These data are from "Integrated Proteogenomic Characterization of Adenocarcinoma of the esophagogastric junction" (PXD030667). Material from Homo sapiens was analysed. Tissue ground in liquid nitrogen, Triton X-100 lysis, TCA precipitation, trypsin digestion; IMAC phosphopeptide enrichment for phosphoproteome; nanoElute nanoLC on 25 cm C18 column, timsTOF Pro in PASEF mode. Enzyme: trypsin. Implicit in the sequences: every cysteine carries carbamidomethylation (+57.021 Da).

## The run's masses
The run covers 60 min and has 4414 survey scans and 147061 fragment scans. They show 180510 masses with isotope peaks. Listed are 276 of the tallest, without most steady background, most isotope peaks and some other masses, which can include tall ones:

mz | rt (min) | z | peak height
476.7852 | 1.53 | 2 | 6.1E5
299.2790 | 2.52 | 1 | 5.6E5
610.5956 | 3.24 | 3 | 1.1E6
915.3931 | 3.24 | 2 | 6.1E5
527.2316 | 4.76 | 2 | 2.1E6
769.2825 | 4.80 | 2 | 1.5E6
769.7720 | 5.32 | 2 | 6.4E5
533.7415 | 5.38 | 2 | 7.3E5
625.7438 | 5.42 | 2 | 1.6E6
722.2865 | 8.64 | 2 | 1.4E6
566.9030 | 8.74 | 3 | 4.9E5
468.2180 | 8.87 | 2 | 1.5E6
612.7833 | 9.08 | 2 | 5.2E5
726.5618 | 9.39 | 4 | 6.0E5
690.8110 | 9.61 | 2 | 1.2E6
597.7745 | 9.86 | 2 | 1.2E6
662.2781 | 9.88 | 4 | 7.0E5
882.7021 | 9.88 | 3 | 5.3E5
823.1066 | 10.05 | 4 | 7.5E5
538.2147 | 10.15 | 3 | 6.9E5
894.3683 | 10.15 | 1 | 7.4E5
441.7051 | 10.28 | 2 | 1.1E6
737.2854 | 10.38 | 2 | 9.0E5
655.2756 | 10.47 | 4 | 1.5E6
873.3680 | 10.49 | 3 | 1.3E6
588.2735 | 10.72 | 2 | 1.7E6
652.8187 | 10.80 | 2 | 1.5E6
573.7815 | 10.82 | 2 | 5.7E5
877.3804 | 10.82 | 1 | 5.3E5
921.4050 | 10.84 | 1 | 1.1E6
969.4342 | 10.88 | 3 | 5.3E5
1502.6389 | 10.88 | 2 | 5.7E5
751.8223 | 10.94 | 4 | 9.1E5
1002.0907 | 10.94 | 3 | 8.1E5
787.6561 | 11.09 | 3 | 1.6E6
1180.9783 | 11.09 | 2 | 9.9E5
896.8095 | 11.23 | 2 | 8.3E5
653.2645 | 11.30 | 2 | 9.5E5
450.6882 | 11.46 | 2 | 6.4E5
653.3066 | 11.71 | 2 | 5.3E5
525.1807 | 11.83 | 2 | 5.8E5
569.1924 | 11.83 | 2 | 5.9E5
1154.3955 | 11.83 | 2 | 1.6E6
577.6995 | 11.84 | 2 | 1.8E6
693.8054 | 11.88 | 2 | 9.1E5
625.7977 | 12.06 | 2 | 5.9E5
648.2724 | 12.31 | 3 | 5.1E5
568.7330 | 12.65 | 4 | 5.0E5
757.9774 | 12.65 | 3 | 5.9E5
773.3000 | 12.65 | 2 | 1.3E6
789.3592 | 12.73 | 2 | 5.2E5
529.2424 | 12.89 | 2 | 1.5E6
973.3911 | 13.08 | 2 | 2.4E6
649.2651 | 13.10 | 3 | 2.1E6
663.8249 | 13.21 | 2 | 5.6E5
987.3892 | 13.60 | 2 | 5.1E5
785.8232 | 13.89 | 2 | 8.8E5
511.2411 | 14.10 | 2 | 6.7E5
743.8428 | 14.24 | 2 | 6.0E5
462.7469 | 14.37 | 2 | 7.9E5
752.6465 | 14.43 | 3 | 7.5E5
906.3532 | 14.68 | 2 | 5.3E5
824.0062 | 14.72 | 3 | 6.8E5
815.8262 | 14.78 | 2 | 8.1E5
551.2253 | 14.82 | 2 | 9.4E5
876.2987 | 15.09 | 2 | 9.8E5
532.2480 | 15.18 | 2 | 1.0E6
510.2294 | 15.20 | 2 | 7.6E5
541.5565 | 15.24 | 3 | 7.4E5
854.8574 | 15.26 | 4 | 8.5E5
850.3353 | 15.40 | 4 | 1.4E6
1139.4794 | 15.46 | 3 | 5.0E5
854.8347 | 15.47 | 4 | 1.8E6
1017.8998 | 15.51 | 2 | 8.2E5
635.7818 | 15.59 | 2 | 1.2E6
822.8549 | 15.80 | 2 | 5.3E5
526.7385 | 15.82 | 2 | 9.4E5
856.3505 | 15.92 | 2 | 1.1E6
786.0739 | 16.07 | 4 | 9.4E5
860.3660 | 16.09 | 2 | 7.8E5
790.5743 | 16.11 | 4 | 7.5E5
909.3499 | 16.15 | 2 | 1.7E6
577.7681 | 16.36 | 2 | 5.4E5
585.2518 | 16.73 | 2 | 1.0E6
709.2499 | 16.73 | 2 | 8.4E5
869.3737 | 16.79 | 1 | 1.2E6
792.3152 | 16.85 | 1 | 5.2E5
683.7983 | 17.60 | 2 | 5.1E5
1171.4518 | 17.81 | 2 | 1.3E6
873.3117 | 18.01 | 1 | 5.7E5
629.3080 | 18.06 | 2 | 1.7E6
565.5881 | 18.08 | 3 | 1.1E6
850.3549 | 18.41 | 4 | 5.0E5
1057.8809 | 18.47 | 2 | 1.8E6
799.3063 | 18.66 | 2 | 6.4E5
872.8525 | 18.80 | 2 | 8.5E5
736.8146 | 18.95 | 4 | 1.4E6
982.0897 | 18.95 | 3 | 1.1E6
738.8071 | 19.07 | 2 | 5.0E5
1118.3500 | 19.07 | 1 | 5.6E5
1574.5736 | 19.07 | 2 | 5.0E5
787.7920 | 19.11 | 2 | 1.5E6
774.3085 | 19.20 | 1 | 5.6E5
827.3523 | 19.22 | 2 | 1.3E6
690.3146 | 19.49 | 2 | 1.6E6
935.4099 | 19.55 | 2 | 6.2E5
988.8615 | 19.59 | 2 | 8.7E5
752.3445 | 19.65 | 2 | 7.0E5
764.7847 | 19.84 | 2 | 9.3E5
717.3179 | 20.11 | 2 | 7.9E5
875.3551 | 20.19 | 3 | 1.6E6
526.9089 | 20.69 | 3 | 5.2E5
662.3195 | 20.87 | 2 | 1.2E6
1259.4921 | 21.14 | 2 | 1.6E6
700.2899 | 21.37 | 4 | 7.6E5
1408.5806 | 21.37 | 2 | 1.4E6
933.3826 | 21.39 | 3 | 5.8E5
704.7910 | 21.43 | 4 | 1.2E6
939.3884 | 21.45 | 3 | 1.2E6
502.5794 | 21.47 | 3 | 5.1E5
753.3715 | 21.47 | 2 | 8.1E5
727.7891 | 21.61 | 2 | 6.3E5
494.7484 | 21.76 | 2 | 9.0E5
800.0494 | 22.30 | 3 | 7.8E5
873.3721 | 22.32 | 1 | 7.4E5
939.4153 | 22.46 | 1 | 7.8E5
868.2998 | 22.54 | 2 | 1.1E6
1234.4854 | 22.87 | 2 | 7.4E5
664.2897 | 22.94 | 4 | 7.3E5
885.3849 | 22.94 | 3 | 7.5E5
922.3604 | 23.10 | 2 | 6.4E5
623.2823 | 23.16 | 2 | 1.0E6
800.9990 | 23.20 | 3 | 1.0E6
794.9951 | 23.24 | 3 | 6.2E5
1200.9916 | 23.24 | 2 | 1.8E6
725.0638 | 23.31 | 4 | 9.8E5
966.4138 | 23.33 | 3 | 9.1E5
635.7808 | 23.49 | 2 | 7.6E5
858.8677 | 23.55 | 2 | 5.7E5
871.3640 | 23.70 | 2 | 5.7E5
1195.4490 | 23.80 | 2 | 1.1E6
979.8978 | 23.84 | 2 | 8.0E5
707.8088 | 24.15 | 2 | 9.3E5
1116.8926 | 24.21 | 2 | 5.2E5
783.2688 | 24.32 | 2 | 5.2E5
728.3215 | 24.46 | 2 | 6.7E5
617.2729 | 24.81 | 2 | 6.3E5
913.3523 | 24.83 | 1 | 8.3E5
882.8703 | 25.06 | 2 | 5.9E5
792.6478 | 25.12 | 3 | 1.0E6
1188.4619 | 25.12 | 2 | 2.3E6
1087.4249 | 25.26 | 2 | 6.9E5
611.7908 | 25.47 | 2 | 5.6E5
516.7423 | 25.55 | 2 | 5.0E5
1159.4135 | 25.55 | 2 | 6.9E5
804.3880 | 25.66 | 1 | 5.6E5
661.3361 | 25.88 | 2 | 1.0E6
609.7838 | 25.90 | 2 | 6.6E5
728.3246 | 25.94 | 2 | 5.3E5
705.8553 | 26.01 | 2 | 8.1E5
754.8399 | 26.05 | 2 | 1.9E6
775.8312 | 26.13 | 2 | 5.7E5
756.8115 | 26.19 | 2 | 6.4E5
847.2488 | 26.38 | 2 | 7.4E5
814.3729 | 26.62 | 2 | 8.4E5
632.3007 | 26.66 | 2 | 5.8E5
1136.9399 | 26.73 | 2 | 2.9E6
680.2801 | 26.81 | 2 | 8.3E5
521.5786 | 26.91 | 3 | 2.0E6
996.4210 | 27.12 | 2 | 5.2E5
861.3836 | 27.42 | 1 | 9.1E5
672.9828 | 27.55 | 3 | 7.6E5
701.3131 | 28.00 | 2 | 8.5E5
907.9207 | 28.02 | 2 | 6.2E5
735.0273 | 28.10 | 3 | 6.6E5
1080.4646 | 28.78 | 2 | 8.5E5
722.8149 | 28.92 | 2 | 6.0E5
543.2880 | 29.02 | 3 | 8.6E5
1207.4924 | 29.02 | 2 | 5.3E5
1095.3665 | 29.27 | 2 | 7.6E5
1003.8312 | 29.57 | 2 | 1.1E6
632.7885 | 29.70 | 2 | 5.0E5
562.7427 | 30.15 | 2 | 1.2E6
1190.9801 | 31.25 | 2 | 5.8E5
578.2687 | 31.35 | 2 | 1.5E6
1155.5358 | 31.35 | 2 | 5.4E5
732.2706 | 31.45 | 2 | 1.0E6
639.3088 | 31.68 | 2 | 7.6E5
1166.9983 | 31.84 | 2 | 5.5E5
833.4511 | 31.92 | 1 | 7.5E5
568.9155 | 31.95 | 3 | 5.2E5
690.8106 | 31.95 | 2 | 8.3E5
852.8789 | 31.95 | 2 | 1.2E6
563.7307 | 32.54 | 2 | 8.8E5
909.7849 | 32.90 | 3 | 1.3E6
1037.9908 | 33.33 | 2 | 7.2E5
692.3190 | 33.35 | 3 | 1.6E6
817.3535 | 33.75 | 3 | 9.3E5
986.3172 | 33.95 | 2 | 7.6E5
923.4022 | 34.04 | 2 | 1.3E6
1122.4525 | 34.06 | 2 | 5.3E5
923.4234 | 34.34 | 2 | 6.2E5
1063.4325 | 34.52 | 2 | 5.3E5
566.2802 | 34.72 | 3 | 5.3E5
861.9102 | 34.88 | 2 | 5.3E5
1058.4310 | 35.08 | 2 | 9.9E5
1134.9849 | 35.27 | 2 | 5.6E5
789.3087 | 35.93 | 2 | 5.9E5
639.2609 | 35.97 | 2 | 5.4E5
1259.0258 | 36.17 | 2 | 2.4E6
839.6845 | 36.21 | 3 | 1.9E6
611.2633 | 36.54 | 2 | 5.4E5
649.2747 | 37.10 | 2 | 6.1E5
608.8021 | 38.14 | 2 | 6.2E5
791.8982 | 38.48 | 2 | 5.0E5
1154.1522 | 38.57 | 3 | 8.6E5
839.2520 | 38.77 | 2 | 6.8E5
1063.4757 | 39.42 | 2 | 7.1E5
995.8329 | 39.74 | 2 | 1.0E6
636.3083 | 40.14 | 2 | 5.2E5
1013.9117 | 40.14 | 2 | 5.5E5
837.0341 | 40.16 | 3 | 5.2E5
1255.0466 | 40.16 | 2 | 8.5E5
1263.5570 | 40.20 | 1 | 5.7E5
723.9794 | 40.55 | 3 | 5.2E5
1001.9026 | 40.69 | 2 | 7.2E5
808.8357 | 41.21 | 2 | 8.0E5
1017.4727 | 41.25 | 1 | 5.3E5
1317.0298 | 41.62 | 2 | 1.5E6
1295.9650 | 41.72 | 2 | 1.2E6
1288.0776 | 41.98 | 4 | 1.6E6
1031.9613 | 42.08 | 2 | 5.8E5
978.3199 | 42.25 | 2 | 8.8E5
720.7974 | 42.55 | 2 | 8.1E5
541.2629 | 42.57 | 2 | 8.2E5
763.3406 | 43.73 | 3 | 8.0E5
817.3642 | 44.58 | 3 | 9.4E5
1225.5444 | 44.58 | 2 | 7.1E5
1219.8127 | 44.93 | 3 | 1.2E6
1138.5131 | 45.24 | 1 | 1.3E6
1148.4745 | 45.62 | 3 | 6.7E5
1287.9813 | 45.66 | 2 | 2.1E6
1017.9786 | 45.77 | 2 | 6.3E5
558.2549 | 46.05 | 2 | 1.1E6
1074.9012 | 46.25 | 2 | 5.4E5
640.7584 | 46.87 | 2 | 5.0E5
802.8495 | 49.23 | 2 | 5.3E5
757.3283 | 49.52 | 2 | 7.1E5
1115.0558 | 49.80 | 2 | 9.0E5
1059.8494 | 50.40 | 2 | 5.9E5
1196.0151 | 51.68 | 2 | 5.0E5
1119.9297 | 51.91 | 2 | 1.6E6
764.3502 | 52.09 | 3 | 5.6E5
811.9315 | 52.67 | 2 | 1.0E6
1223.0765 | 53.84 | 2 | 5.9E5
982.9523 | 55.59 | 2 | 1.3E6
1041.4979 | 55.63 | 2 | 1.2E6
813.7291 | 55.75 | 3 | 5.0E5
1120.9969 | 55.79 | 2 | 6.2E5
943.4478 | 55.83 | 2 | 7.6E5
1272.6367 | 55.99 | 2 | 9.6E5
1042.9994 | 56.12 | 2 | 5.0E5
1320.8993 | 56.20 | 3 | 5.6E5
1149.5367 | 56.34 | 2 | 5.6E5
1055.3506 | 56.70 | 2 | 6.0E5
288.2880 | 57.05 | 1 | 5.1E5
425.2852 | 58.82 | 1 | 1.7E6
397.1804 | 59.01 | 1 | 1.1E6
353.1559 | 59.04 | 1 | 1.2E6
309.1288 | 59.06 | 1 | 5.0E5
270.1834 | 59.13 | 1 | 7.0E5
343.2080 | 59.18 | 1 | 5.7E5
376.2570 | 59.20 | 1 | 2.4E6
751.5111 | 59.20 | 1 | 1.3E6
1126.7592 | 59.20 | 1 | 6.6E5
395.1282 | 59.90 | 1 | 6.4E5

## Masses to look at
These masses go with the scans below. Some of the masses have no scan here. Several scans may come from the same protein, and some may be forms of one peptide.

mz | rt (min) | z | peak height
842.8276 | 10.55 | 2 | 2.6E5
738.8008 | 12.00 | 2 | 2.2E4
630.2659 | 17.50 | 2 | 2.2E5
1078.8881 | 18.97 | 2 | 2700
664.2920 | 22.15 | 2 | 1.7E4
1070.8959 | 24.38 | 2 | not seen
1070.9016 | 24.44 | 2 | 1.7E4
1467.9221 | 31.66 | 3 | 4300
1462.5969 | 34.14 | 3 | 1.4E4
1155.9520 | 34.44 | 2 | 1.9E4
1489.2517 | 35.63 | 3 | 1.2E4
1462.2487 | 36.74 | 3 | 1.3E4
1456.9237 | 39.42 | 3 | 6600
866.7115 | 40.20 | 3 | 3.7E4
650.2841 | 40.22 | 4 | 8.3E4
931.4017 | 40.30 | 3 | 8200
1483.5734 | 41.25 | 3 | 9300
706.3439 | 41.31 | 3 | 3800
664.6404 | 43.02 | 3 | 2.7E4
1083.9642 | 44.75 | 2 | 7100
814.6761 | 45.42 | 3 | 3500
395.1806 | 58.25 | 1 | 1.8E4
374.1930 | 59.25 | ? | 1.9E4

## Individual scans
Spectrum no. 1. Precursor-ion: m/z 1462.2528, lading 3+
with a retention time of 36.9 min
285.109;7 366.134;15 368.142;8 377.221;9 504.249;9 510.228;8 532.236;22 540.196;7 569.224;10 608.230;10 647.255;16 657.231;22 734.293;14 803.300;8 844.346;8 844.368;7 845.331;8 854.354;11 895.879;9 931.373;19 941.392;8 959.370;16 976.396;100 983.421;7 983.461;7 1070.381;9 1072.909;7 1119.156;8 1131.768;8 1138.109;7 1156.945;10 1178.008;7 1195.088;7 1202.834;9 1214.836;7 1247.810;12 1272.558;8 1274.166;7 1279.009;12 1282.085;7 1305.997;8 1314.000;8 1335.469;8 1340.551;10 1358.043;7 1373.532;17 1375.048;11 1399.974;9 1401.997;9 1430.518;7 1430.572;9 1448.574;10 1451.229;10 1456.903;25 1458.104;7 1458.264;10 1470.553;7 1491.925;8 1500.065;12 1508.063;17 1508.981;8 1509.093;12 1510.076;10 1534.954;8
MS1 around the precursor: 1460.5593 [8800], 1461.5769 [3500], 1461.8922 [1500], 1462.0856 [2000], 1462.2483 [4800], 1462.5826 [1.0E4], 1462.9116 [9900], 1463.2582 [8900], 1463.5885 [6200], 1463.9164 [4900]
Rank 1: [Gln->pyro-Glu]-QSGLYDSQNPPTVNNCAQDRESPDGSY[Phospho]TEEQSQESEM[Oxidation]K
Conf.: long shot
Close rivals: [Gln->pyro-Glu]-QSGLYDSQNPPTVNNCAQDRES[Phospho]PDGSYTEEQSQESEM[Oxidation]K [long shot]; [Gln->pyro-Glu]-QSGLYDSQNPPTVNNCAQDRESPDGS[Phospho]YTEEQSQESEM[Oxidation]K [long shot]
Same sequence; the site is what is uncertain.
Fragment assignments, assuming the first: 510.228 y4, 854.354 y7 +SQE, 1156.945 y19^2, 1314.000 y22^2 +AQD, 1508.063 y25^2 +NNC, 532.236 b5, 647.255 b6 +D, 734.293 b7 +S, 976.396 b9 +QN, 1070.381 y18-17^2, 844.346 b8-18, 845.331 b8-17, 959.370 b9-17

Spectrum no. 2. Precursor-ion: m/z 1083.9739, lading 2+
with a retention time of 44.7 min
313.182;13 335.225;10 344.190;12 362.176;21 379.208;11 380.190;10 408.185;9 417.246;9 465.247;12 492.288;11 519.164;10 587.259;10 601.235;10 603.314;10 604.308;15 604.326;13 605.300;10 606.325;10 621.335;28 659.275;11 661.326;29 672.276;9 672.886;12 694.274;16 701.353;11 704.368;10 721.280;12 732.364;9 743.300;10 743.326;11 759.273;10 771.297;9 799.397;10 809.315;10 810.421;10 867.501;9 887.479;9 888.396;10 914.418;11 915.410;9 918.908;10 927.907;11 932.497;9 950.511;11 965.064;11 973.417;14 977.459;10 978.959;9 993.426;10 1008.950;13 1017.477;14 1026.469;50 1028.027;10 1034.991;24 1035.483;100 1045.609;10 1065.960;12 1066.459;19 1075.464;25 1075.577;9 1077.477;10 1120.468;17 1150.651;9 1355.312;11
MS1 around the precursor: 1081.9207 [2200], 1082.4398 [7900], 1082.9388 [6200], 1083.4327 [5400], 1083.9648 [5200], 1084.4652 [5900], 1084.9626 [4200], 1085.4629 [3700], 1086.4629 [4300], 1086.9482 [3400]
Rank 1: QLHLEGASLELS[Phospho]DDDTESK
Conf.: likely
Close rivals: QLHLEGAS[Phospho]LELSDDDTESK [long shot]
Same sequence; the site is what is uncertain.
Fragment assignments, assuming the first: 809.315 y7, 379.208 b3 +QLH, 492.288 b4 +L, 621.335 b5 +E, 1120.468 y10-98, 914.418 y17-98^2, 362.176 b3-17, 603.314 b5-18, 604.308 b5-17, 661.326 b6-17, 732.364 b7-17, 932.497 b9-17, 1034.991 precursor-98^2, 1075.464 precursor-17^2, 380.190 HLE internal

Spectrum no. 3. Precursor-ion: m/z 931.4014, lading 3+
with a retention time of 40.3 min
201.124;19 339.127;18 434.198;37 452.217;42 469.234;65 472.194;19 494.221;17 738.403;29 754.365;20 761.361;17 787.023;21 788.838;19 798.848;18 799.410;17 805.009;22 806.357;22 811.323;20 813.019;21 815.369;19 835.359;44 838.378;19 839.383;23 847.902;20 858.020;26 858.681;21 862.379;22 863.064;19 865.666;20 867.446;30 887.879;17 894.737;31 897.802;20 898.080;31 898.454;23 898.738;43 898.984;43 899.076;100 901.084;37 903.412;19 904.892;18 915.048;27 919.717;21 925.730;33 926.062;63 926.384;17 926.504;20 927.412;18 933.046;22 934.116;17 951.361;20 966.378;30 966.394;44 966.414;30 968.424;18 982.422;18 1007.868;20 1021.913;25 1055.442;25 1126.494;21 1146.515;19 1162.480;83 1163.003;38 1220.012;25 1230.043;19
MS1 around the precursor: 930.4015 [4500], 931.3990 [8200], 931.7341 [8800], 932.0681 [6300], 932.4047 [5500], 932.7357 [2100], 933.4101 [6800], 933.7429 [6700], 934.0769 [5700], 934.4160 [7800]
Rank 1: GPSLNPVLDYDHGSRSQESGYY[Phospho]DR
Conf.: long shot
Close rivals: GPSLNPVLDYDHGSRSQESGY[Phospho]YDR [long shot]; GPSLNPVLDYDHGSRSQES[Phospho]GYYDR [long shot]
Same sequence; the site is what is uncertain.
Fragment assignments, assuming the first: 811.323 y13^2, 1007.868 y16^2 +DYD, 1162.480 y19^2 +PVL, 469.234 b5, 452.217 b5-17, 898.738 precursor-98^3, 925.730 precursor-17^3, 899.076 precursor-98^3 13C, 926.062 precursor-17^3 13C

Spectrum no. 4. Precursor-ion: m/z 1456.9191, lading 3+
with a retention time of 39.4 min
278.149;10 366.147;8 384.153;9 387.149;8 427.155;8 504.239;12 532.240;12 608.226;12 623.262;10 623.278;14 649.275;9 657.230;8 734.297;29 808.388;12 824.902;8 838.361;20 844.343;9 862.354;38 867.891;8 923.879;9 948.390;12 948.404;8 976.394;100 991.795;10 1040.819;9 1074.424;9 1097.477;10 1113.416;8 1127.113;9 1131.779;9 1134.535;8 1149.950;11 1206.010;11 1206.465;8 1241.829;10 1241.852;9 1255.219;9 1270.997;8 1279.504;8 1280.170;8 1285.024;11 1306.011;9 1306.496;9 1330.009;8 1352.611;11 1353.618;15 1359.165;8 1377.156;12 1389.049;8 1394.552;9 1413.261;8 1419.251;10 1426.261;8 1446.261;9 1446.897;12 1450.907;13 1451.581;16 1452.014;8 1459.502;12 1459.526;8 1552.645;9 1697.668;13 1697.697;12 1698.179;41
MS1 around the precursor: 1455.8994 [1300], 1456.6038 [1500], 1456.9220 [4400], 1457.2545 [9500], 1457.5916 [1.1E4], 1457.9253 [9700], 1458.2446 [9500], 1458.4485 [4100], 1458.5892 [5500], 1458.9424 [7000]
Rank 1: [Gln->pyro-Glu]-QSGLYDSQNPPTVNNCAQDRESPDGSY[Phospho]TEEQSQESEMK
Conf.: long shot
Close rivals: [Gln->pyro-Glu]-QSGLYDSQNPPTVNNCAQDRES[Phospho]PDGSYTEEQSQESEMK [long shot]; [Gln->pyro-Glu]-QSGLYDSQNPPTVNNCAQDRESPDGS[Phospho]YTEEQSQESEMK [long shot]; [Gln->pyro-Glu]-QSGLYDSQNPPTVNNCAQDRESPDGSYT[Phospho]EEQSQESEMK [long shot]
Same sequence; the site is what is uncertain.
Fragment assignments, assuming the first: 278.149 y2 +MK, 623.278 y5 +ESE, 838.361 y7 +SQ, 1206.465 y20^2, 1306.011 y22^2 +AQ, 532.240 b5, 734.297 b7 +DS, 862.354 b8 +Q, 976.394 b9 +N, 948.404 y8-18, 844.343 b8-18, 1352.611 b13-18, 1353.618 b13-17, 1450.907 precursor-18^3, 387.149 EEQ internal

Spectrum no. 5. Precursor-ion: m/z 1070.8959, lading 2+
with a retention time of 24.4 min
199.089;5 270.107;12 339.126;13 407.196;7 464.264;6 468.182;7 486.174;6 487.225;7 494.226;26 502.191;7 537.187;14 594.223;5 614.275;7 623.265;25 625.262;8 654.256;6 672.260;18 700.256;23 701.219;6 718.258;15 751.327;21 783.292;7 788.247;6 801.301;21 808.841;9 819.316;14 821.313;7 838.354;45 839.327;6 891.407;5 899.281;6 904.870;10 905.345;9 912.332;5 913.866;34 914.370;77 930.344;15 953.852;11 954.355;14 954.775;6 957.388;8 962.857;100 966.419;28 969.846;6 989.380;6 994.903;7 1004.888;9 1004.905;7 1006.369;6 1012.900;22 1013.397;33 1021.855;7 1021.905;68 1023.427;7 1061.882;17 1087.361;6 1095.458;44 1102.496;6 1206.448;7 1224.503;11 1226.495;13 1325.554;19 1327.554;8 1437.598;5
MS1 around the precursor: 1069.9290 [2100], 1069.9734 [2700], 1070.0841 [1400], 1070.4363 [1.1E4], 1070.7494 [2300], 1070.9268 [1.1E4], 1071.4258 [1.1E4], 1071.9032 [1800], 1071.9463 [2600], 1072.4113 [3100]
Rank 1: ESPDGS[Phospho]YTEEQSQESEMK
Conf.: near certain
Close rivals: none
Fragment assignments: 407.196 y3 +EMK, 494.226 y4 +S, 623.265 y5 +E, 751.327 y6 +Q, 838.354 y7 +S, 966.419 y8 +Q, 1095.458 y9 +E, 1224.503 y10 +E, 1325.554 y11 +T, 962.857 y16^2, 1006.369 y17^2 +S, 486.174 b5, 905.345 y15-18^2, 913.866 y16-98^2, 953.852 y16-18^2, 954.355 y16-17^2, 957.388 y17-98^2, 468.182 b5-18, 718.258 b7-98, 819.316 b8-98, 899.281 b8-18, 1021.905 precursor-98^2, 1061.882 precursor-18^2, 270.107 PDG internal, 701.219 PDGS[Phospho]YT internal

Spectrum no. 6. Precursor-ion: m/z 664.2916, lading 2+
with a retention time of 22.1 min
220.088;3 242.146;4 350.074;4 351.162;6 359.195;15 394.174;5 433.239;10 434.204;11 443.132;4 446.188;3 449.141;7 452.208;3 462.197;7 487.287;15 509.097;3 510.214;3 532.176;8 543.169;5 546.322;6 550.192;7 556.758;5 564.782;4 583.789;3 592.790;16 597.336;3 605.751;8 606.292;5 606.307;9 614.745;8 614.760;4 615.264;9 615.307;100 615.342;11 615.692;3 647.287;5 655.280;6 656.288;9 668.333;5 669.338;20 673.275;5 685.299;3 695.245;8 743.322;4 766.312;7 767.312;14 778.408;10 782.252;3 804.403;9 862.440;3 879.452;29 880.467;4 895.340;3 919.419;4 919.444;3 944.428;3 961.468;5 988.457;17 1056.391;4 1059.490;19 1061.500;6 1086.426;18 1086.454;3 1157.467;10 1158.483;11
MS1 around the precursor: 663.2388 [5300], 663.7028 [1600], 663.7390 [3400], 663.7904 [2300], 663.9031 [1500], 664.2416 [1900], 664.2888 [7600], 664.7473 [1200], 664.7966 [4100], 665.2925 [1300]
Rank 1: [Gln->pyro-Glu]-QAS[Phospho]VTYQKPDK
Conf.: near certain
Close rivals: none
Fragment assignments: 359.195 y3 +PDK, 487.287 y4 +K, 615.342 y5 +Q, 778.408 y6 +Y, 879.452 y7 +T, 350.074 b3 +[Gln->pyro-Glu]-QAS[Phospho], 449.141 b4 +V, 550.192 b5 +T, 597.336 y5-18, 862.440 y7-17, 351.162 b4-98, 452.208 b5-98, 532.176 b5-18, 695.245 b6-18, 743.322 b7-98, 615.307 precursor-98^2

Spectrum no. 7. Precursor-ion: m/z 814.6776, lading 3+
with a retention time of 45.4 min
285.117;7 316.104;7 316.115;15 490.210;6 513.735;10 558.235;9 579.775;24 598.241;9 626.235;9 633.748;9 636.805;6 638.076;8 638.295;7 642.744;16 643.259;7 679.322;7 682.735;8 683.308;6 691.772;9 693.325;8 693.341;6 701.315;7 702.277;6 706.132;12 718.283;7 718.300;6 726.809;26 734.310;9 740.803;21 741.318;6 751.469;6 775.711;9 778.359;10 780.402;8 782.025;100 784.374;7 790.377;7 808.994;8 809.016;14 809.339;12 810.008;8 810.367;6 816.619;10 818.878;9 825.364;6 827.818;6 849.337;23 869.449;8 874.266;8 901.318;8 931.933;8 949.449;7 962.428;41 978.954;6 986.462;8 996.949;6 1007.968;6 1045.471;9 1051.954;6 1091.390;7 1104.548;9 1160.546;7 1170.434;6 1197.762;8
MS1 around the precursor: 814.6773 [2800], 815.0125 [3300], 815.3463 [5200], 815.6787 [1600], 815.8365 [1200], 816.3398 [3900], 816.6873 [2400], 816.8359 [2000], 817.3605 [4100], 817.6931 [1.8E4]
Rank 1: DS[Phospho]FDDRGPSLNPVLDYDHGSR
Conf.: likely
Close rivals: DSFDDRGPS[Phospho]LNPVLDYDHGSR [long shot]
Same sequence; the site is what is uncertain.
Fragment assignments, assuming the first: 734.310 y6, 849.337 y7 +D, 962.428 y8 +L, 579.775 y10^2 +PV, 636.805 y11^2 +N, 693.341 y12^2 +L, 949.449 y17^2, 1170.434 b10, 642.744 b11^2 +N, 740.803 b13^2 +PV, 718.283 b6-98, 633.748 b11-18^2, 782.025 precursor-98^3, 809.016 precursor-17^3

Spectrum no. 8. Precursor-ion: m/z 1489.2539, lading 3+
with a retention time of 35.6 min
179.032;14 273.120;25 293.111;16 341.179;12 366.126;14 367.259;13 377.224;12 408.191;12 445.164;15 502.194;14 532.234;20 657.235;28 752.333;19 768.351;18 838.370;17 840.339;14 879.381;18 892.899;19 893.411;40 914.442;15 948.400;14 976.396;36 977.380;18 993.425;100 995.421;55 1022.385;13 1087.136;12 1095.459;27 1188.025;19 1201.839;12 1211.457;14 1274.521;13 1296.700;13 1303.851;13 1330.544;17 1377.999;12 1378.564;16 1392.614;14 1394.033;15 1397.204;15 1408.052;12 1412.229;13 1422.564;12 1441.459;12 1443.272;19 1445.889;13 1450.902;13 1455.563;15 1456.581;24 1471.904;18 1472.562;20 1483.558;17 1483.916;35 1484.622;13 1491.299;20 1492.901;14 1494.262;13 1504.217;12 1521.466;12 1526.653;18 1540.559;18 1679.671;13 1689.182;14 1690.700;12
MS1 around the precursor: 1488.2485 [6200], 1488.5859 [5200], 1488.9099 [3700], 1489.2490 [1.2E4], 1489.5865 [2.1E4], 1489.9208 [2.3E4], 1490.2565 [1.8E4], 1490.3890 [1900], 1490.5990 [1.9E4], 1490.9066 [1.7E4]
Rank 1: QSGLYDSQNPPTVNNCAQDRES[Phospho]PDGS[Phospho]YTEEQSQESEMK
Conf.: long shot
Close rivals: QSGLYDSQNPPTVNNCAQDRES[Phospho]PDGSYT[Phospho]EEQSQESEMK [long shot]; QSGLYDSQNPPTVNNCAQDRES[Phospho]PDGSY[Phospho]TEEQSQESEMK [long shot]
Same sequence; the site is what is uncertain.
Fragment assignments, assuming the first: 838.370 y7, 1095.459 y9 +EQ, 273.120 b3 +QSG, 879.381 b8, 993.425 b9 +N, 1188.025 b21^2, 948.400 y8-18, 532.234 b5-17, 976.396 b9-17, 1456.581 precursor-98^3, 1483.558 precursor-17^3

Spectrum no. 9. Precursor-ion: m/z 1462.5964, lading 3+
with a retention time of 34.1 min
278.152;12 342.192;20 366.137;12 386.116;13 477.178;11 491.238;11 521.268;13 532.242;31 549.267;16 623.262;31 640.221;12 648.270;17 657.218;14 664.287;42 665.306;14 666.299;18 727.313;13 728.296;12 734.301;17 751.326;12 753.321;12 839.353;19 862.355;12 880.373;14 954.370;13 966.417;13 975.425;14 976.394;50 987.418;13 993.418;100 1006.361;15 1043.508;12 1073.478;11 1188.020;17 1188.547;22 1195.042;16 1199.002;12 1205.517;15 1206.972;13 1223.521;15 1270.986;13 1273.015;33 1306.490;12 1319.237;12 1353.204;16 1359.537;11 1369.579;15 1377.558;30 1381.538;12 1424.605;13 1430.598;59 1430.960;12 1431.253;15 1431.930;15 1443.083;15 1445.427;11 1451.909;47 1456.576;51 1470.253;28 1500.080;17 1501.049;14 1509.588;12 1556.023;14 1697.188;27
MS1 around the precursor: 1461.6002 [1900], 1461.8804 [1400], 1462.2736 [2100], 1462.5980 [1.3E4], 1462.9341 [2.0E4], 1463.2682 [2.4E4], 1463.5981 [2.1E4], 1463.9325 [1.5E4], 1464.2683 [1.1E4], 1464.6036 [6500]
Rank 1: QSGLYDSQNPPTVNNCAQDRES[Phospho]PDGSYTEEQSQESEMK
Conf.: toss-up
Close rivals: QSGLYDSQNPPTVNNCAQDRESPDGS[Phospho]YTEEQSQESEMK [long shot]; QSGLYDSQNPPTVNNCAQDRESPDGSYT[Phospho]EEQSQESEMK [long shot]; QSGLYDSQNPPTVNNCAQDRESPDGSY[Phospho]TEEQSQESEMK [long shot]
Same sequence; the site is what is uncertain.
Fragment assignments, assuming the first: 278.152 y2 +MK, 623.262 y5 +ESE, 966.417 y8 +QSQ, 1006.361 y17^2, 1500.080 y25^2, 1697.188 y29^2, 549.267 b5, 664.287 b6 +D, 751.326 b7 +S, 993.418 b9 +QN, 1188.020 b21^2, 1377.558 b24^2 +S[Phospho]PD, 532.242 b5-17, 734.301 b7-17, 862.355 b8-17, 975.425 b9-18, 976.394 b9-17, 521.268 a5, 1456.576 precursor-18^3

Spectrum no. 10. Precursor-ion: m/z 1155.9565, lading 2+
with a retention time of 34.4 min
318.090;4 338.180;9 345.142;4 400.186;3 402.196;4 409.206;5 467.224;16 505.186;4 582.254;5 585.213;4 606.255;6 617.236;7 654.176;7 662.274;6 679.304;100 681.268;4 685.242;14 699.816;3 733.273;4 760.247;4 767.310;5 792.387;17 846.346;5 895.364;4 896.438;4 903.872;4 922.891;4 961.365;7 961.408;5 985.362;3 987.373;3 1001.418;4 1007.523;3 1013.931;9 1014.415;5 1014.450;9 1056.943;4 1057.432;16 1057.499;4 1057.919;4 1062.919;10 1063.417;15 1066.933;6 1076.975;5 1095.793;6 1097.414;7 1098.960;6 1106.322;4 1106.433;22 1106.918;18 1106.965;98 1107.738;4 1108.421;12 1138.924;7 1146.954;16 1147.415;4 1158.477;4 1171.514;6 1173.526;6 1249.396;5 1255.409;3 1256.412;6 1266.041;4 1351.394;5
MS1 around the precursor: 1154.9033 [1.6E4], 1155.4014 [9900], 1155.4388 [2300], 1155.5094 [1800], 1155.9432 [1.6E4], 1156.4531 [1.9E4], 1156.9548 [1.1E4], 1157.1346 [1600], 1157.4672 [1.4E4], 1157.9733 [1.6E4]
Rank 1: ADGQS[Phospho]DENKDDYTIPDEYR
Conf.: near certain
Close rivals: none
Fragment assignments: 338.180 y2 +YR, 467.224 y3 +E, 582.254 y4 +D, 679.304 y5 +P, 792.387 y6 +I, 1171.514 y9 +DYT, 1062.919 y17^2, 654.176 b6, 1255.409 b11, 987.373 b17^2, 662.274 y5-17, 961.365 y15-18^2, 1013.931 y17-98^2, 685.242 b7-98, 1106.965 precursor-98^2, 1146.954 precursor-18^2, 1063.417 y17^2 13C

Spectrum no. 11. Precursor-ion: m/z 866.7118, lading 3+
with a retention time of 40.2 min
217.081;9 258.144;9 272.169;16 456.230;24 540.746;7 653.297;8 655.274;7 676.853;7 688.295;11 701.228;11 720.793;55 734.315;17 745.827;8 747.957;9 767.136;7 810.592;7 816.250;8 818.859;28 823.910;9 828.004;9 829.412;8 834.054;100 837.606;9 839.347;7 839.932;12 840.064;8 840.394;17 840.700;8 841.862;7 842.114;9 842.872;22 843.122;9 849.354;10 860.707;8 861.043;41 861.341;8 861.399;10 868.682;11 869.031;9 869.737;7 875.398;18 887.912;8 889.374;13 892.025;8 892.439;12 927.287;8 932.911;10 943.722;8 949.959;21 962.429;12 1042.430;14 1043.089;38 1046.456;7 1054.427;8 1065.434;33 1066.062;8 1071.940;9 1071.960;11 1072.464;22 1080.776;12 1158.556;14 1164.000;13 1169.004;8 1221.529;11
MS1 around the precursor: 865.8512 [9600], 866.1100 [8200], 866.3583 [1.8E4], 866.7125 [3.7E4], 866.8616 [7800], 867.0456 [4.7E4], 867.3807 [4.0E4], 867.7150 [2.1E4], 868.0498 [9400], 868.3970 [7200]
Rank 1: RDS[Phospho]FDDRGPSLNPVLDYDHGSR
Conf.: very likely
Close rivals: none
Fragment assignments: 456.230 y4, 734.315 y6 +YD, 849.354 y7 +D, 962.429 y8 +L, 1158.556 y10 +PV, 1164.000 y20^2, 1221.529 y21^2 +D, 701.228 b5, 816.250 b6 +D, 720.793 b12^2, 818.859 b14^2 +PV, 875.398 b15^2 +L, 932.911 b16^2 +D, 1071.960 b18^2 +YD, 1169.004 b20^2 +HG, 655.274 b11-17^2, 834.054 precursor-98^3, 860.707 precursor-18^3, 861.043 precursor-17^3, 1072.464 b18^2 13C

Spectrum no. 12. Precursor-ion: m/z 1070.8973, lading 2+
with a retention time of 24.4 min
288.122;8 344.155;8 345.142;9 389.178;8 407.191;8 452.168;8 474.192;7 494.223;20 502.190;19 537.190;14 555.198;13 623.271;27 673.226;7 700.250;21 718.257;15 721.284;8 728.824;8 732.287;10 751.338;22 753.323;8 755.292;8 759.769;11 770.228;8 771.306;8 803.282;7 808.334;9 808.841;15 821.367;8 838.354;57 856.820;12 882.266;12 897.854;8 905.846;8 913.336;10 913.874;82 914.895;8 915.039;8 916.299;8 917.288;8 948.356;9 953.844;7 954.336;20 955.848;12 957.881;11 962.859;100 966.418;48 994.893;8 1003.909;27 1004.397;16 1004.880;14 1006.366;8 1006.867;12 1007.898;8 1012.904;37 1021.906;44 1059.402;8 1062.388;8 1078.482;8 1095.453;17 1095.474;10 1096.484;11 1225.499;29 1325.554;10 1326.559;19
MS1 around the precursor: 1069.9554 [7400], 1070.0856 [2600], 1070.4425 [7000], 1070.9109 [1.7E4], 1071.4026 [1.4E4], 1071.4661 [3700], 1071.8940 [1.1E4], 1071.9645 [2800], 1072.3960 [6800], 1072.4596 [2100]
Same precursor as scan 5 and at about the same time. Shared peaks include that scan's y5, y6, y7, y8, y9, y11, y16^2 and y17^2.
Rank 1: ESPDGS[Phospho]YTEEQSQESEMK
Conf.: very likely
Close rivals: none
Fragment assignments: 407.191 y3 +EMK, 494.223 y4 +S, 623.271 y5 +E, 751.338 y6 +Q, 838.354 y7 +S, 966.418 y8 +Q, 1095.453 y9 +E, 1325.554 y11 +TE, 856.820 y14^2 +GS[Phospho]Y, 962.859 y16^2 +PD, 1006.366 y17^2 +S, 917.288 b8, 389.178 y3-18, 913.874 y16-98^2, 953.844 y16-18^2, 954.336 y16-17^2, 555.198 b6-98, 718.257 b7-98, 948.356 b9-98, 1021.906 precursor-98^2, 1062.388 precursor-17^2, 344.155 QSQ internal, 345.142 EQS internal, 1006.867 y17^2 13C

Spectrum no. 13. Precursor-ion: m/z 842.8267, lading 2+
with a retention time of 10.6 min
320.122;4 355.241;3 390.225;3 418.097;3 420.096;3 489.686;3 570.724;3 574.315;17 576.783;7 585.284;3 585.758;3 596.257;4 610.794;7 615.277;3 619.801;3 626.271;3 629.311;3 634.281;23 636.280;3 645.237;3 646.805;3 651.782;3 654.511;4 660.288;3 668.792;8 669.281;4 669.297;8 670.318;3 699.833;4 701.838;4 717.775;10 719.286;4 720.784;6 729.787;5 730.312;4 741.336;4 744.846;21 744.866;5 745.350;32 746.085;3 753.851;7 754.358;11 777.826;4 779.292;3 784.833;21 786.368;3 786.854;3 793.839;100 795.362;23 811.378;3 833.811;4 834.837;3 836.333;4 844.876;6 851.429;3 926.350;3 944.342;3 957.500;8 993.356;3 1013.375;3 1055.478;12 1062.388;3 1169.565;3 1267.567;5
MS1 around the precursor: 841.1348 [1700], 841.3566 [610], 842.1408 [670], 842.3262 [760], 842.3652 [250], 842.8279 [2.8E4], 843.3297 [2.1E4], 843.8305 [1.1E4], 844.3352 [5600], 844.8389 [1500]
Rank 1: SYS[Phospho]PDGKES[Phospho]PSDKK
Conf.: near certain
Close rivals: none
Fragment assignments: 574.315 y5, 1055.478 y9, 585.758 y10^2 +D, 1267.567 y11 +P, 634.281 y11^2, 717.775 y12^2 +S[Phospho], 418.097 b3 +SYS[Phospho], 944.342 b8, 957.500 y9-98, 1169.565 y11-98, 585.284 y11-98^2, 668.792 y12-98^2, 320.122 b3-98, 1013.375 b9-98, 720.784 b13-98^2, 793.839 precursor-98^2, 833.811 precursor-18^2, 669.297 y12-98^2 13C

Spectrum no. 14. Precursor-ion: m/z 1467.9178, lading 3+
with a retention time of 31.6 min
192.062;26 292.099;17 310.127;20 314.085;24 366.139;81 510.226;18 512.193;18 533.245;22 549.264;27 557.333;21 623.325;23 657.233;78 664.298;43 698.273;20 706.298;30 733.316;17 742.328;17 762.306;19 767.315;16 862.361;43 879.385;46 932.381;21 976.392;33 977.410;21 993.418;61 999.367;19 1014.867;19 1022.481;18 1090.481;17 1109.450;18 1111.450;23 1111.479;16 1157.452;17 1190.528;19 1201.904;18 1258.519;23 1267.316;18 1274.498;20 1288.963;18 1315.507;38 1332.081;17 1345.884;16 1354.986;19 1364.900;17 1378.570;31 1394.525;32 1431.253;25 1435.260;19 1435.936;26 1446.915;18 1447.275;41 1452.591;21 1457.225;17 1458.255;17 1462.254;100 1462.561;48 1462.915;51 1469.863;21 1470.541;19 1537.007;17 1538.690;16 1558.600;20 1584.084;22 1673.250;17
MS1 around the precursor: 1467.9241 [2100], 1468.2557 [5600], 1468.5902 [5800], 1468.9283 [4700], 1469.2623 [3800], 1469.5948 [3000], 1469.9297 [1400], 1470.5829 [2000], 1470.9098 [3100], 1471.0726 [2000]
Rank 1: QSGLYDSQNPPTVNNCAQDRES[Phospho]PDGSYTEEQSQESEM[Oxidation]K
Conf.: long shot
Close rivals: QSGLYDSQNPPTVNNCAQDRESPDGS[Phospho]YTEEQSQESEM[Oxidation]K [long shot]; QSGLYDSQNPPTVNNCAQDRESPDGSYT[Phospho]EEQSQESEM[Oxidation]K [long shot]; QSGLYDSQNPPTVNNCAQDRESPDGSY[Phospho]TEEQSQESEM[Oxidation]K [long shot]
Same sequence; the site is what is uncertain.
Fragment assignments, assuming the first: 510.226 y4, 767.315 y6 +QE, 1111.450 y9 +EQS, 549.264 b5, 664.298 b6 +D, 879.385 b8 +SQ, 993.418 b9 +N, 1090.481 b10 +P, 733.316 b7-18, 862.361 b8-17, 976.392 b9-17, 1435.260 precursor-98^3, 1462.254 precursor-17^3

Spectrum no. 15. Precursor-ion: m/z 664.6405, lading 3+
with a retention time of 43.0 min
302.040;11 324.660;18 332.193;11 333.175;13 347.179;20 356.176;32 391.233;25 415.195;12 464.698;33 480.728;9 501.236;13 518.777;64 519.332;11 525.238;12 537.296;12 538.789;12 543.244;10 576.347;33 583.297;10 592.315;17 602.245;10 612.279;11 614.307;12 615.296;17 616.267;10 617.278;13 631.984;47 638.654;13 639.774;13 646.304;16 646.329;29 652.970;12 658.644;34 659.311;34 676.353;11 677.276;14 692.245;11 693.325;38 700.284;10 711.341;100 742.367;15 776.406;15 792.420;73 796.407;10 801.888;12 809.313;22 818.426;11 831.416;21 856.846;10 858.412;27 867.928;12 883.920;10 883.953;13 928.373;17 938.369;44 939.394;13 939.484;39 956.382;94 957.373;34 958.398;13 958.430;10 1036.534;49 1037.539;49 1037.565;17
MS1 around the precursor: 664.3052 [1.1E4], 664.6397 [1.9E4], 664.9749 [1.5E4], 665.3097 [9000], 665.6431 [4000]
Rank 1: EERQS[Phospho]VFPFESGKPFK
Conf.: near certain
Close rivals: none
Fragment assignments: 391.233 y3 +PFK, 519.332 y4 +K, 576.347 y5 +G, 332.193 y6^2 +S, 792.420 y7 +E, 939.484 y8 +F, 1036.534 y9 +P, 518.777 y9^2, 592.315 y10^2 +F, 415.195 b3 +EER, 543.244 b4 +Q, 809.313 b6 +S[Phospho]V, 956.382 b7 +F, 583.297 y10-18^2, 676.353 y12-98^2, 818.426 y14-98^2, 525.238 b4-18, 612.279 b5-98, 692.245 b5-18, 711.341 b6-98, 356.176 b6-98^2, 858.412 b7-98, 938.369 b7-18, 700.284 b11-17^2, 631.984 precursor-98^3, 658.644 precursor-18^3, 1037.539 y9 13C

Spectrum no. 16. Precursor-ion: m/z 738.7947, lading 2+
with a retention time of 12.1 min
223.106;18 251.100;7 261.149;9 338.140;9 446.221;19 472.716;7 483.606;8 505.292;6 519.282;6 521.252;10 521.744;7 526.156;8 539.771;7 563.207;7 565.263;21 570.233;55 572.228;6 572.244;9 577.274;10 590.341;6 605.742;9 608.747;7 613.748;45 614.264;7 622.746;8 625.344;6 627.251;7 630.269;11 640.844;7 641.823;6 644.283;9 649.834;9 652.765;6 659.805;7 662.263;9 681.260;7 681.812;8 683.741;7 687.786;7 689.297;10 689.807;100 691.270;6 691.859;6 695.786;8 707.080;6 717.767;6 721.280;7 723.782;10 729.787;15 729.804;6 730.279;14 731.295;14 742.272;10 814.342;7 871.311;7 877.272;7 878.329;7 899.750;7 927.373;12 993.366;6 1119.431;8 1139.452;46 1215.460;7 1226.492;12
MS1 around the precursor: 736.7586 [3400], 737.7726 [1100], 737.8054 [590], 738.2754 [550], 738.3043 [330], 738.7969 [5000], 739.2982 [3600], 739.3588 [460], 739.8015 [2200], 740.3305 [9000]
Rank 1: SYSPDGKES[Phospho]PSDK
Conf.: near certain
Close rivals: none
Fragment assignments: 446.221 y4, 742.272 y6 +ES[Phospho], 927.373 y8 +GK, 1139.452 y10 +PD, 570.233 y10^2, 1226.492 y11 +S, 613.748 y11^2, 251.100 b2 +SY, 338.140 b3 +S, 1215.460 b11, 644.283 y6-98, 472.716 y9-98^2, 521.252 y10-98^2, 223.106 a2, 689.807 precursor-98^2, 729.787 precursor-18^2, 730.279 precursor-17^2

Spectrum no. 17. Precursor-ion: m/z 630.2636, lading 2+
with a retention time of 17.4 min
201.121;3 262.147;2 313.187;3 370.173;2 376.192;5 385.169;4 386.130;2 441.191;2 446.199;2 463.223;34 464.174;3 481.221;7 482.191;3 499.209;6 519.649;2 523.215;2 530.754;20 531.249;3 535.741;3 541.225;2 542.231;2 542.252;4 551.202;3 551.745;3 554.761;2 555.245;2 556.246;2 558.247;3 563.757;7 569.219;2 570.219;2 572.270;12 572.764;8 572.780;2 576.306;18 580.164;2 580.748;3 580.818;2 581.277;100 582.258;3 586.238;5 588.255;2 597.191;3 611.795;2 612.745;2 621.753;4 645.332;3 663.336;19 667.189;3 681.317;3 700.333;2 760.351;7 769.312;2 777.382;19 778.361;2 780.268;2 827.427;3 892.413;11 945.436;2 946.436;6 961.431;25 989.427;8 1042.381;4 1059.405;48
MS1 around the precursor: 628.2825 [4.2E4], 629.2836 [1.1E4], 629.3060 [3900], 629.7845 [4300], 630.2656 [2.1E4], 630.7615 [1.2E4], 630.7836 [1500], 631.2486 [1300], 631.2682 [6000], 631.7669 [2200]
Rank 1: TVS[Phospho]DNSLSNSR
Conf.: near certain
Close rivals: none
Fragment assignments: 262.147 y2 +SR, 376.192 y3 +N, 463.223 y4 +S, 576.306 y5 +L, 663.336 y6 +S, 777.382 y7 +N, 892.413 y8 +D, 1059.405 y9 +S[Phospho], 201.121 b2 +TV, 597.191 b5 +S[Phospho]DN, 446.199 y4-17, 645.332 y6-18, 760.351 y7-17, 961.431 y9-98, 1042.381 y9-17, 481.221 y9-98^2, 530.754 y10-98^2, 385.169 b4-98, 499.209 b5-98, 580.164 b5-17, 586.238 b6-98, 667.189 b6-17, 780.268 b7-17, 581.277 precursor-98^2, 621.753 precursor-17^2

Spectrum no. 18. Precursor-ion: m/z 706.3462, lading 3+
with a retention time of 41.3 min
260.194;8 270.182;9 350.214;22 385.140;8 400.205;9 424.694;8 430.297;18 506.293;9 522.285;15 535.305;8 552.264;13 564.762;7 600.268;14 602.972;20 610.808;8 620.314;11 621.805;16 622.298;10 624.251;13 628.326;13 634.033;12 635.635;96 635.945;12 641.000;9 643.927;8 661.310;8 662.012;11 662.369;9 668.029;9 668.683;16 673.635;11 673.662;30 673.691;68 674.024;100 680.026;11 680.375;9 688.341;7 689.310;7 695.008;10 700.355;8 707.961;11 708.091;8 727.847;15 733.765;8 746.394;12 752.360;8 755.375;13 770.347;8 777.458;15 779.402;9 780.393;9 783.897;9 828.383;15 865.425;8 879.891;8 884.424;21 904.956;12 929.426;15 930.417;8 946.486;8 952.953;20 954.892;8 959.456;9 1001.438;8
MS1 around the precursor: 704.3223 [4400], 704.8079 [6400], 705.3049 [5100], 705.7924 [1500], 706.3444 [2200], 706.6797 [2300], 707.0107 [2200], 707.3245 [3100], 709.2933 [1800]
Rank 1: VIHLSNLPHSGYS[Phospho]DSAVLK
Conf.: long shot
Close rivals: VIHLSNLPHS[Phospho]GYSDSAVLK [long shot]; VIHLSNLPHSGYSDS[Phospho]AVLK [long shot]; VIHLSNLPHSGY[Phospho]SDSAVLK [long shot]
Same sequence; the site is what is uncertain.
Fragment assignments, assuming the first: 260.194 y2 +LK, 430.297 y4 +AV, 884.424 y16^2, 952.953 y17^2 +H, 635.635 y17^3, 350.214 b3 +VIH, 777.458 b7, 506.293 b9^2 +PH, 879.891 b16^2, 929.426 b17^2 +V, 1001.438 y9-18, 621.805 y12-98^2, 673.691 precursor-98^3, 700.355 precursor-18^3, 674.024 precursor-98^3 13C

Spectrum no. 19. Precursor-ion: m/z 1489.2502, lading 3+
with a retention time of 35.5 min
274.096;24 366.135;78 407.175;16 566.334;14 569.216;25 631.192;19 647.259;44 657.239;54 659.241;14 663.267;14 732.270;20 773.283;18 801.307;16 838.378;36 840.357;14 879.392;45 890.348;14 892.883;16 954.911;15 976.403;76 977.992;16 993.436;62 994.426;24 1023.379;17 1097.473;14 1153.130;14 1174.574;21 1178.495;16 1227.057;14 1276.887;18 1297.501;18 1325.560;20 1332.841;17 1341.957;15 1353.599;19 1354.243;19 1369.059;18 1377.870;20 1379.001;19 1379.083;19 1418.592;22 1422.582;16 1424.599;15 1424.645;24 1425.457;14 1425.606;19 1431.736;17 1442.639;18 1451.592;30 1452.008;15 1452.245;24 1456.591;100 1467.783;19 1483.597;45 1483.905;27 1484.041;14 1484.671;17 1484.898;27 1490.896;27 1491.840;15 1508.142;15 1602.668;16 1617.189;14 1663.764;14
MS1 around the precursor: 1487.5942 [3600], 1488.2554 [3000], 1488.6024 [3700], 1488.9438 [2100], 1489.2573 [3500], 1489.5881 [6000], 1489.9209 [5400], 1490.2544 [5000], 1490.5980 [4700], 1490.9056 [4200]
Rank 1: QSGLYDSQNPPTVNNCAQDRES[Phospho]PDGSYTEEQSQES[Phospho]EMK
Conf.: long shot
Close rivals: QSGLYDSQNPPTVNNCAQDRESPDGSYTEEQS[Phospho]QES[Phospho]EMK [long shot]; QSGLYDSQNPPTVNNCAQDRESPDGS[Phospho]YTEEQSQES[Phospho]EMK [long shot]; QSGLYDSQNPPTVNNCAQDRES[Phospho]PDGSYTEEQS[Phospho]QESEMK [long shot]
Same sequence; the site is what is uncertain.
Fragment assignments, assuming the first: 879.392 b8, 993.436 b9 +N, 647.259 b6-17, 976.403 b9-17, 1484.671 b14-17, 1369.059 b24-17^2, 1456.591 precursor-98^3, 1483.597 precursor-17^3

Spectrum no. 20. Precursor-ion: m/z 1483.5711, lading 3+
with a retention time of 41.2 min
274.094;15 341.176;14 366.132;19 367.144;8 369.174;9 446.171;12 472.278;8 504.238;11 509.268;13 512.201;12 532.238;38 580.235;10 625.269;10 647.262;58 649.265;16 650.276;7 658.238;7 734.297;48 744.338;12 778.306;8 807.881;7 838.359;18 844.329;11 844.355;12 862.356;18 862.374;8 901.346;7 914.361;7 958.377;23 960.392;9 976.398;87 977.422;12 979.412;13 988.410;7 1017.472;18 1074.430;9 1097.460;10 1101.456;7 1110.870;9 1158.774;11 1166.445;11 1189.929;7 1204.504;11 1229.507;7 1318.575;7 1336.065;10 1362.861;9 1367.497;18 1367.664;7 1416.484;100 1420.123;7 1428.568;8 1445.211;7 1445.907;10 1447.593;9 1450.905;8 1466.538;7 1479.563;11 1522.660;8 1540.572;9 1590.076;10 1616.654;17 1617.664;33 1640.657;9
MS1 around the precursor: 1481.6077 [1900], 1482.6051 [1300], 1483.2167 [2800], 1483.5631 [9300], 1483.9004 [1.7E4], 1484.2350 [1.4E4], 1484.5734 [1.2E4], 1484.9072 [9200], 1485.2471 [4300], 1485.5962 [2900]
Rank 1: [Gln->pyro-Glu]-QSGLYDSQNPPTVNNCAQDRES[Phospho]PDGS[Phospho]YTEEQSQESEMK
Conf.: long shot
Close rivals: [Gln->pyro-Glu]-QSGLYDSQNPPTVNNCAQDRES[Phospho]PDGSYT[Phospho]EEQSQESEMK [long shot]; [Gln->pyro-Glu]-QSGLYDSQNPPTVNNCAQDRES[Phospho]PDGSY[Phospho]TEEQSQESEMK [long shot]
Same sequence; the site is what is uncertain.
Fragment assignments, assuming the first: 838.359 y7, 1110.870 y18^2, 369.174 b4, 532.238 b5 +Y, 647.262 b6 +D, 734.297 b7 +S, 862.356 b8 +Q, 976.398 b9 +N, 1450.905 precursor-98^3, 509.268 PPTVN internal

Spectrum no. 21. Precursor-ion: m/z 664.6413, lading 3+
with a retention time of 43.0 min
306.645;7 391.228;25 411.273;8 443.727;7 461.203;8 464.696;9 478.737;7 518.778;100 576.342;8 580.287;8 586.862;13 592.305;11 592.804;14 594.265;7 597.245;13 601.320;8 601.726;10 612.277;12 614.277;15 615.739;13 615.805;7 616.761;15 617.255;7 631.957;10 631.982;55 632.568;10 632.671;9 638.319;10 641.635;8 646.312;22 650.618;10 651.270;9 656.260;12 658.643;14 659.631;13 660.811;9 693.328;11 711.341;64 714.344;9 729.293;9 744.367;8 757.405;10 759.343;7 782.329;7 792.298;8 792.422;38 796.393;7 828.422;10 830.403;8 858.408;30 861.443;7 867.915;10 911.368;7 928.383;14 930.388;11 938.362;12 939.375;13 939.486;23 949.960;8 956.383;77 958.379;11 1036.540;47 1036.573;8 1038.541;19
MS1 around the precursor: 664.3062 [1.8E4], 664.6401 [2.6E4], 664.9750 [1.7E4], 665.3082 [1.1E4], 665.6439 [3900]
Same precursor as scan 15 and at about the same time. The peaks in common include scan 15's b7, y3, y5, y7, y8, y9, y9^2 and y10^2.
Rank 1: EERQS[Phospho]VFPFESGKPFK
Conf.: very likely
Close rivals: none
Fragment assignments: 391.228 y3 +PFK, 576.342 y5 +GK, 792.422 y7 +ES, 939.486 y8 +F, 1036.540 y9 +P, 518.778 y9^2, 592.305 y10^2 +F, 956.383 b7, 612.277 b5-98, 306.645 b5-98^2, 711.341 b6-98, 792.298 b6-17, 858.408 b7-98, 938.362 b7-18, 656.260 b10-18^2, 928.383 a7, 631.982 precursor-98^3, 658.643 precursor-18^3, 461.203 PFES internal, 646.312 PFESGK internal, 592.804 y10^2 13C

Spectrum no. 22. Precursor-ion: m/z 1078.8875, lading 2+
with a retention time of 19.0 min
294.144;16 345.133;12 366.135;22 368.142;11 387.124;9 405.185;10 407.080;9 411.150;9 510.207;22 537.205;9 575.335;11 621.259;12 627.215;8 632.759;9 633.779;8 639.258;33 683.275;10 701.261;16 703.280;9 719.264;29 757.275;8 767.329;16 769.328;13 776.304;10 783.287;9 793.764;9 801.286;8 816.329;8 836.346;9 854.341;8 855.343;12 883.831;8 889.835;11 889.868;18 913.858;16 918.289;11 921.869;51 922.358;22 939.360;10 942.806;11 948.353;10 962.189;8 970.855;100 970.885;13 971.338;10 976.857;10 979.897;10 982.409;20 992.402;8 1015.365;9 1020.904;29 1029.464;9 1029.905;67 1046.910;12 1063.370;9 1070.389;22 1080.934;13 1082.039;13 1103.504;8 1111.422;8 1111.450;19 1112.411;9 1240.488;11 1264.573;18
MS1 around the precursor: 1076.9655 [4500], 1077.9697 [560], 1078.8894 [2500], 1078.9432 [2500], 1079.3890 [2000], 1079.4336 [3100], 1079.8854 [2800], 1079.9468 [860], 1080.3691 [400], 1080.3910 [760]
Relative to scan 12, the neutral mass is about 15.98 Da heavier. Moved by the same mass: scan 12's y5 to 639.258, y6 to 767.329, y7 to 854.341, y8 to 982.409, y9 to 1111.450.
Rank 1: ESPDGS[Phospho]YTEEQSQESEM[Oxidation]K
Conf.: toss-up
Close rivals: ESPDGSYT[Phospho]EEQSQESEM[Oxidation]K [long shot]
Same sequence; the site is what is uncertain.
Fragment assignments, assuming the first: 294.144 y2 +M[Oxidation]K, 639.258 y5 +ESE, 767.329 y6 +Q, 854.341 y7 +S, 982.409 y8 +Q, 1111.450 y9 +E, 1240.488 y10 +E, 970.855 y16^2, 405.185 y3-18, 621.259 y5-18, 836.346 y7-18, 921.869 y16-98^2, 411.150 b4-18, 948.353 b9-98, 1029.905 precursor-98^2, 1070.389 precursor-17^2

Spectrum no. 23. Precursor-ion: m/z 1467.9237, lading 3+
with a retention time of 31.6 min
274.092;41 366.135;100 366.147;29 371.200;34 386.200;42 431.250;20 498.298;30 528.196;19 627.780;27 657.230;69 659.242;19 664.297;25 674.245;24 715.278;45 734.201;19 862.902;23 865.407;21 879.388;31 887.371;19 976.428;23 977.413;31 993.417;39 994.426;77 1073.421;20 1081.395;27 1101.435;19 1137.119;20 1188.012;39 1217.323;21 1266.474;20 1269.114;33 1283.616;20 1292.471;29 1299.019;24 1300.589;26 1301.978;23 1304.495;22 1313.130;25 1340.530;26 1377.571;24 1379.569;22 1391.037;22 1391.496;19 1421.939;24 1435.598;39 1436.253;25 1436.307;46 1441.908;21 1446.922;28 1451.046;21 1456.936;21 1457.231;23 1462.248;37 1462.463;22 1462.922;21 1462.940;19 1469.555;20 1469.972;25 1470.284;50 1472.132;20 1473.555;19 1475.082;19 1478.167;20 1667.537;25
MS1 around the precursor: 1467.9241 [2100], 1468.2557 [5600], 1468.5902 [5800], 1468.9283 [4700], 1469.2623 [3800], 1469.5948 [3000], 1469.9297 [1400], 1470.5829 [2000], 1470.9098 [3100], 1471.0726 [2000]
Rank 1: QSGLYDSQNPPTVNNCAQDRESPDGSYTEEQSQES[Phospho]EM[Oxidation]K
Conf.: long shot
Close rivals: QSGLYDSQNPPTVNNCAQDRESPDGSYTEEQS[Phospho]QESEM[Oxidation]K [long shot]; QSGLYDSQNPPTVNNCAQDRESPDGSY[Phospho]TEEQSQESEM[Oxidation]K [long shot]
Same sequence; the site is what is uncertain.
Fragment assignments, assuming the first: 1451.046 y24^2, 386.200 b4, 664.297 b6 +YD, 879.388 b8 +SQ, 993.417 b9 +N, 1188.012 b21^2, 1462.248 precursor-17^3

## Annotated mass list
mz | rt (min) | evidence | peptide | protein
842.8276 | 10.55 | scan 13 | SYS[Phospho]PDGKES[Phospho]PSDKK | MATR3
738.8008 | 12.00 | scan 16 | SYSPDGKES[Phospho]PSDK | MATR3
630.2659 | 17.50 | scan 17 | TVS[Phospho]DNSLSNSR | FNBP1
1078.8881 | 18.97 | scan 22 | ESPDGS[Phospho]YTEEQSQESEM[Oxidation]K (site uncertain) | FNBP1
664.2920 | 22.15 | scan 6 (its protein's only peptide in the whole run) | [Gln->pyro-Glu]-QAS[Phospho]VTYQKPDK | SDC3 (rests on one peptide)
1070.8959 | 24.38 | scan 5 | ESPDGS[Phospho]YTEEQSQESEMK | FNBP1
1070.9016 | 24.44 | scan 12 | ESPDGS[Phospho]YTEEQSQESEMK | FNBP1
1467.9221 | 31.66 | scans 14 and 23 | QSGLYDSQNPPTVNNCAQDRESPDGSYTEEQSQES[Phospho]EM[Oxidation]K (only a guess) | FNBP1, if the peptide is right
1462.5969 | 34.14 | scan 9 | QSGLYDSQNPPTVNNCAQDRES[Phospho]PDGSYTEEQSQESEMK (site uncertain) | FNBP1
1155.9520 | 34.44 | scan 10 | ADGQS[Phospho]DENKDDYTIPDEYR | MATR3
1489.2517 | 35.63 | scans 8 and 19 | QSGLYDSQNPPTVNNCAQDRES[Phospho]PDGSYTEEQSQES[Phospho]EMK (only a guess) | FNBP1, if the peptide is right
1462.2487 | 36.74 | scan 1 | [Gln->pyro-Glu]-QSGLYDSQNPPTVNNCAQDRESPDGSY[Phospho]TEEQSQESEM[Oxidation]K (only a guess) | FNBP1, if the peptide is right
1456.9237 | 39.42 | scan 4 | [Gln->pyro-Glu]-QSGLYDSQNPPTVNNCAQDRESPDGSY[Phospho]TEEQSQESEMK (only a guess) | FNBP1, if the peptide is right
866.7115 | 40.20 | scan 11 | RDS[Phospho]FDDRGPSLNPVLDYDHGSR | MATR3
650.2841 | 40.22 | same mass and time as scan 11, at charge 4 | RDS[Phospho]FDDRGPSLNPVLDYDHGSR | MATR3
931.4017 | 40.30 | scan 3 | GPSLNPVLDYDHGSRSQESGYY[Phospho]DR (only a guess) | MATR3, if the peptide is right
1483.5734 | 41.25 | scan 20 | [Gln->pyro-Glu]-QSGLYDSQNPPTVNNCAQDRES[Phospho]PDGS[Phospho]YTEEQSQESEMK (only a guess) | FNBP1, if the peptide is right
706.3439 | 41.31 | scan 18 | VIHLSNLPHSGYS[Phospho]DSAVLK (site uncertain) | MATR3
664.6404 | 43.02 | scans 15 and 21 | EERQS[Phospho]VFPFESGKPFK | LGALS3
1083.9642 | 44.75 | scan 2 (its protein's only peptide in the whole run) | QLHLEGASLELS[Phospho]DDDTESK (site uncertain) | MYH10 (rests on one peptide)
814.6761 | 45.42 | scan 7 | DS[Phospho]FDDRGPSLNPVLDYDHGSR (site uncertain) | MATR3
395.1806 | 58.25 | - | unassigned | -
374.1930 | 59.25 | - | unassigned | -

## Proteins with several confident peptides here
- Scans 5, 9, 12, 17 and 22: 3 peptides of Formin-binding protein 1 (FNBP1, Q96RU3). These scans cover residues 294-304 and 496-533 of its 617 residues. Scans 1, 4, 8, 14, 19, 20 and 23 may belong here too.
- Scans 7, 10, 11, 13, 16 and 18: 6 peptides of Matrin-3 (MATR3, P43243). These scans cover residues 186-207, 497-515, 596-609 and 762-780 of its 847 residues. Scan 3 may belong here too.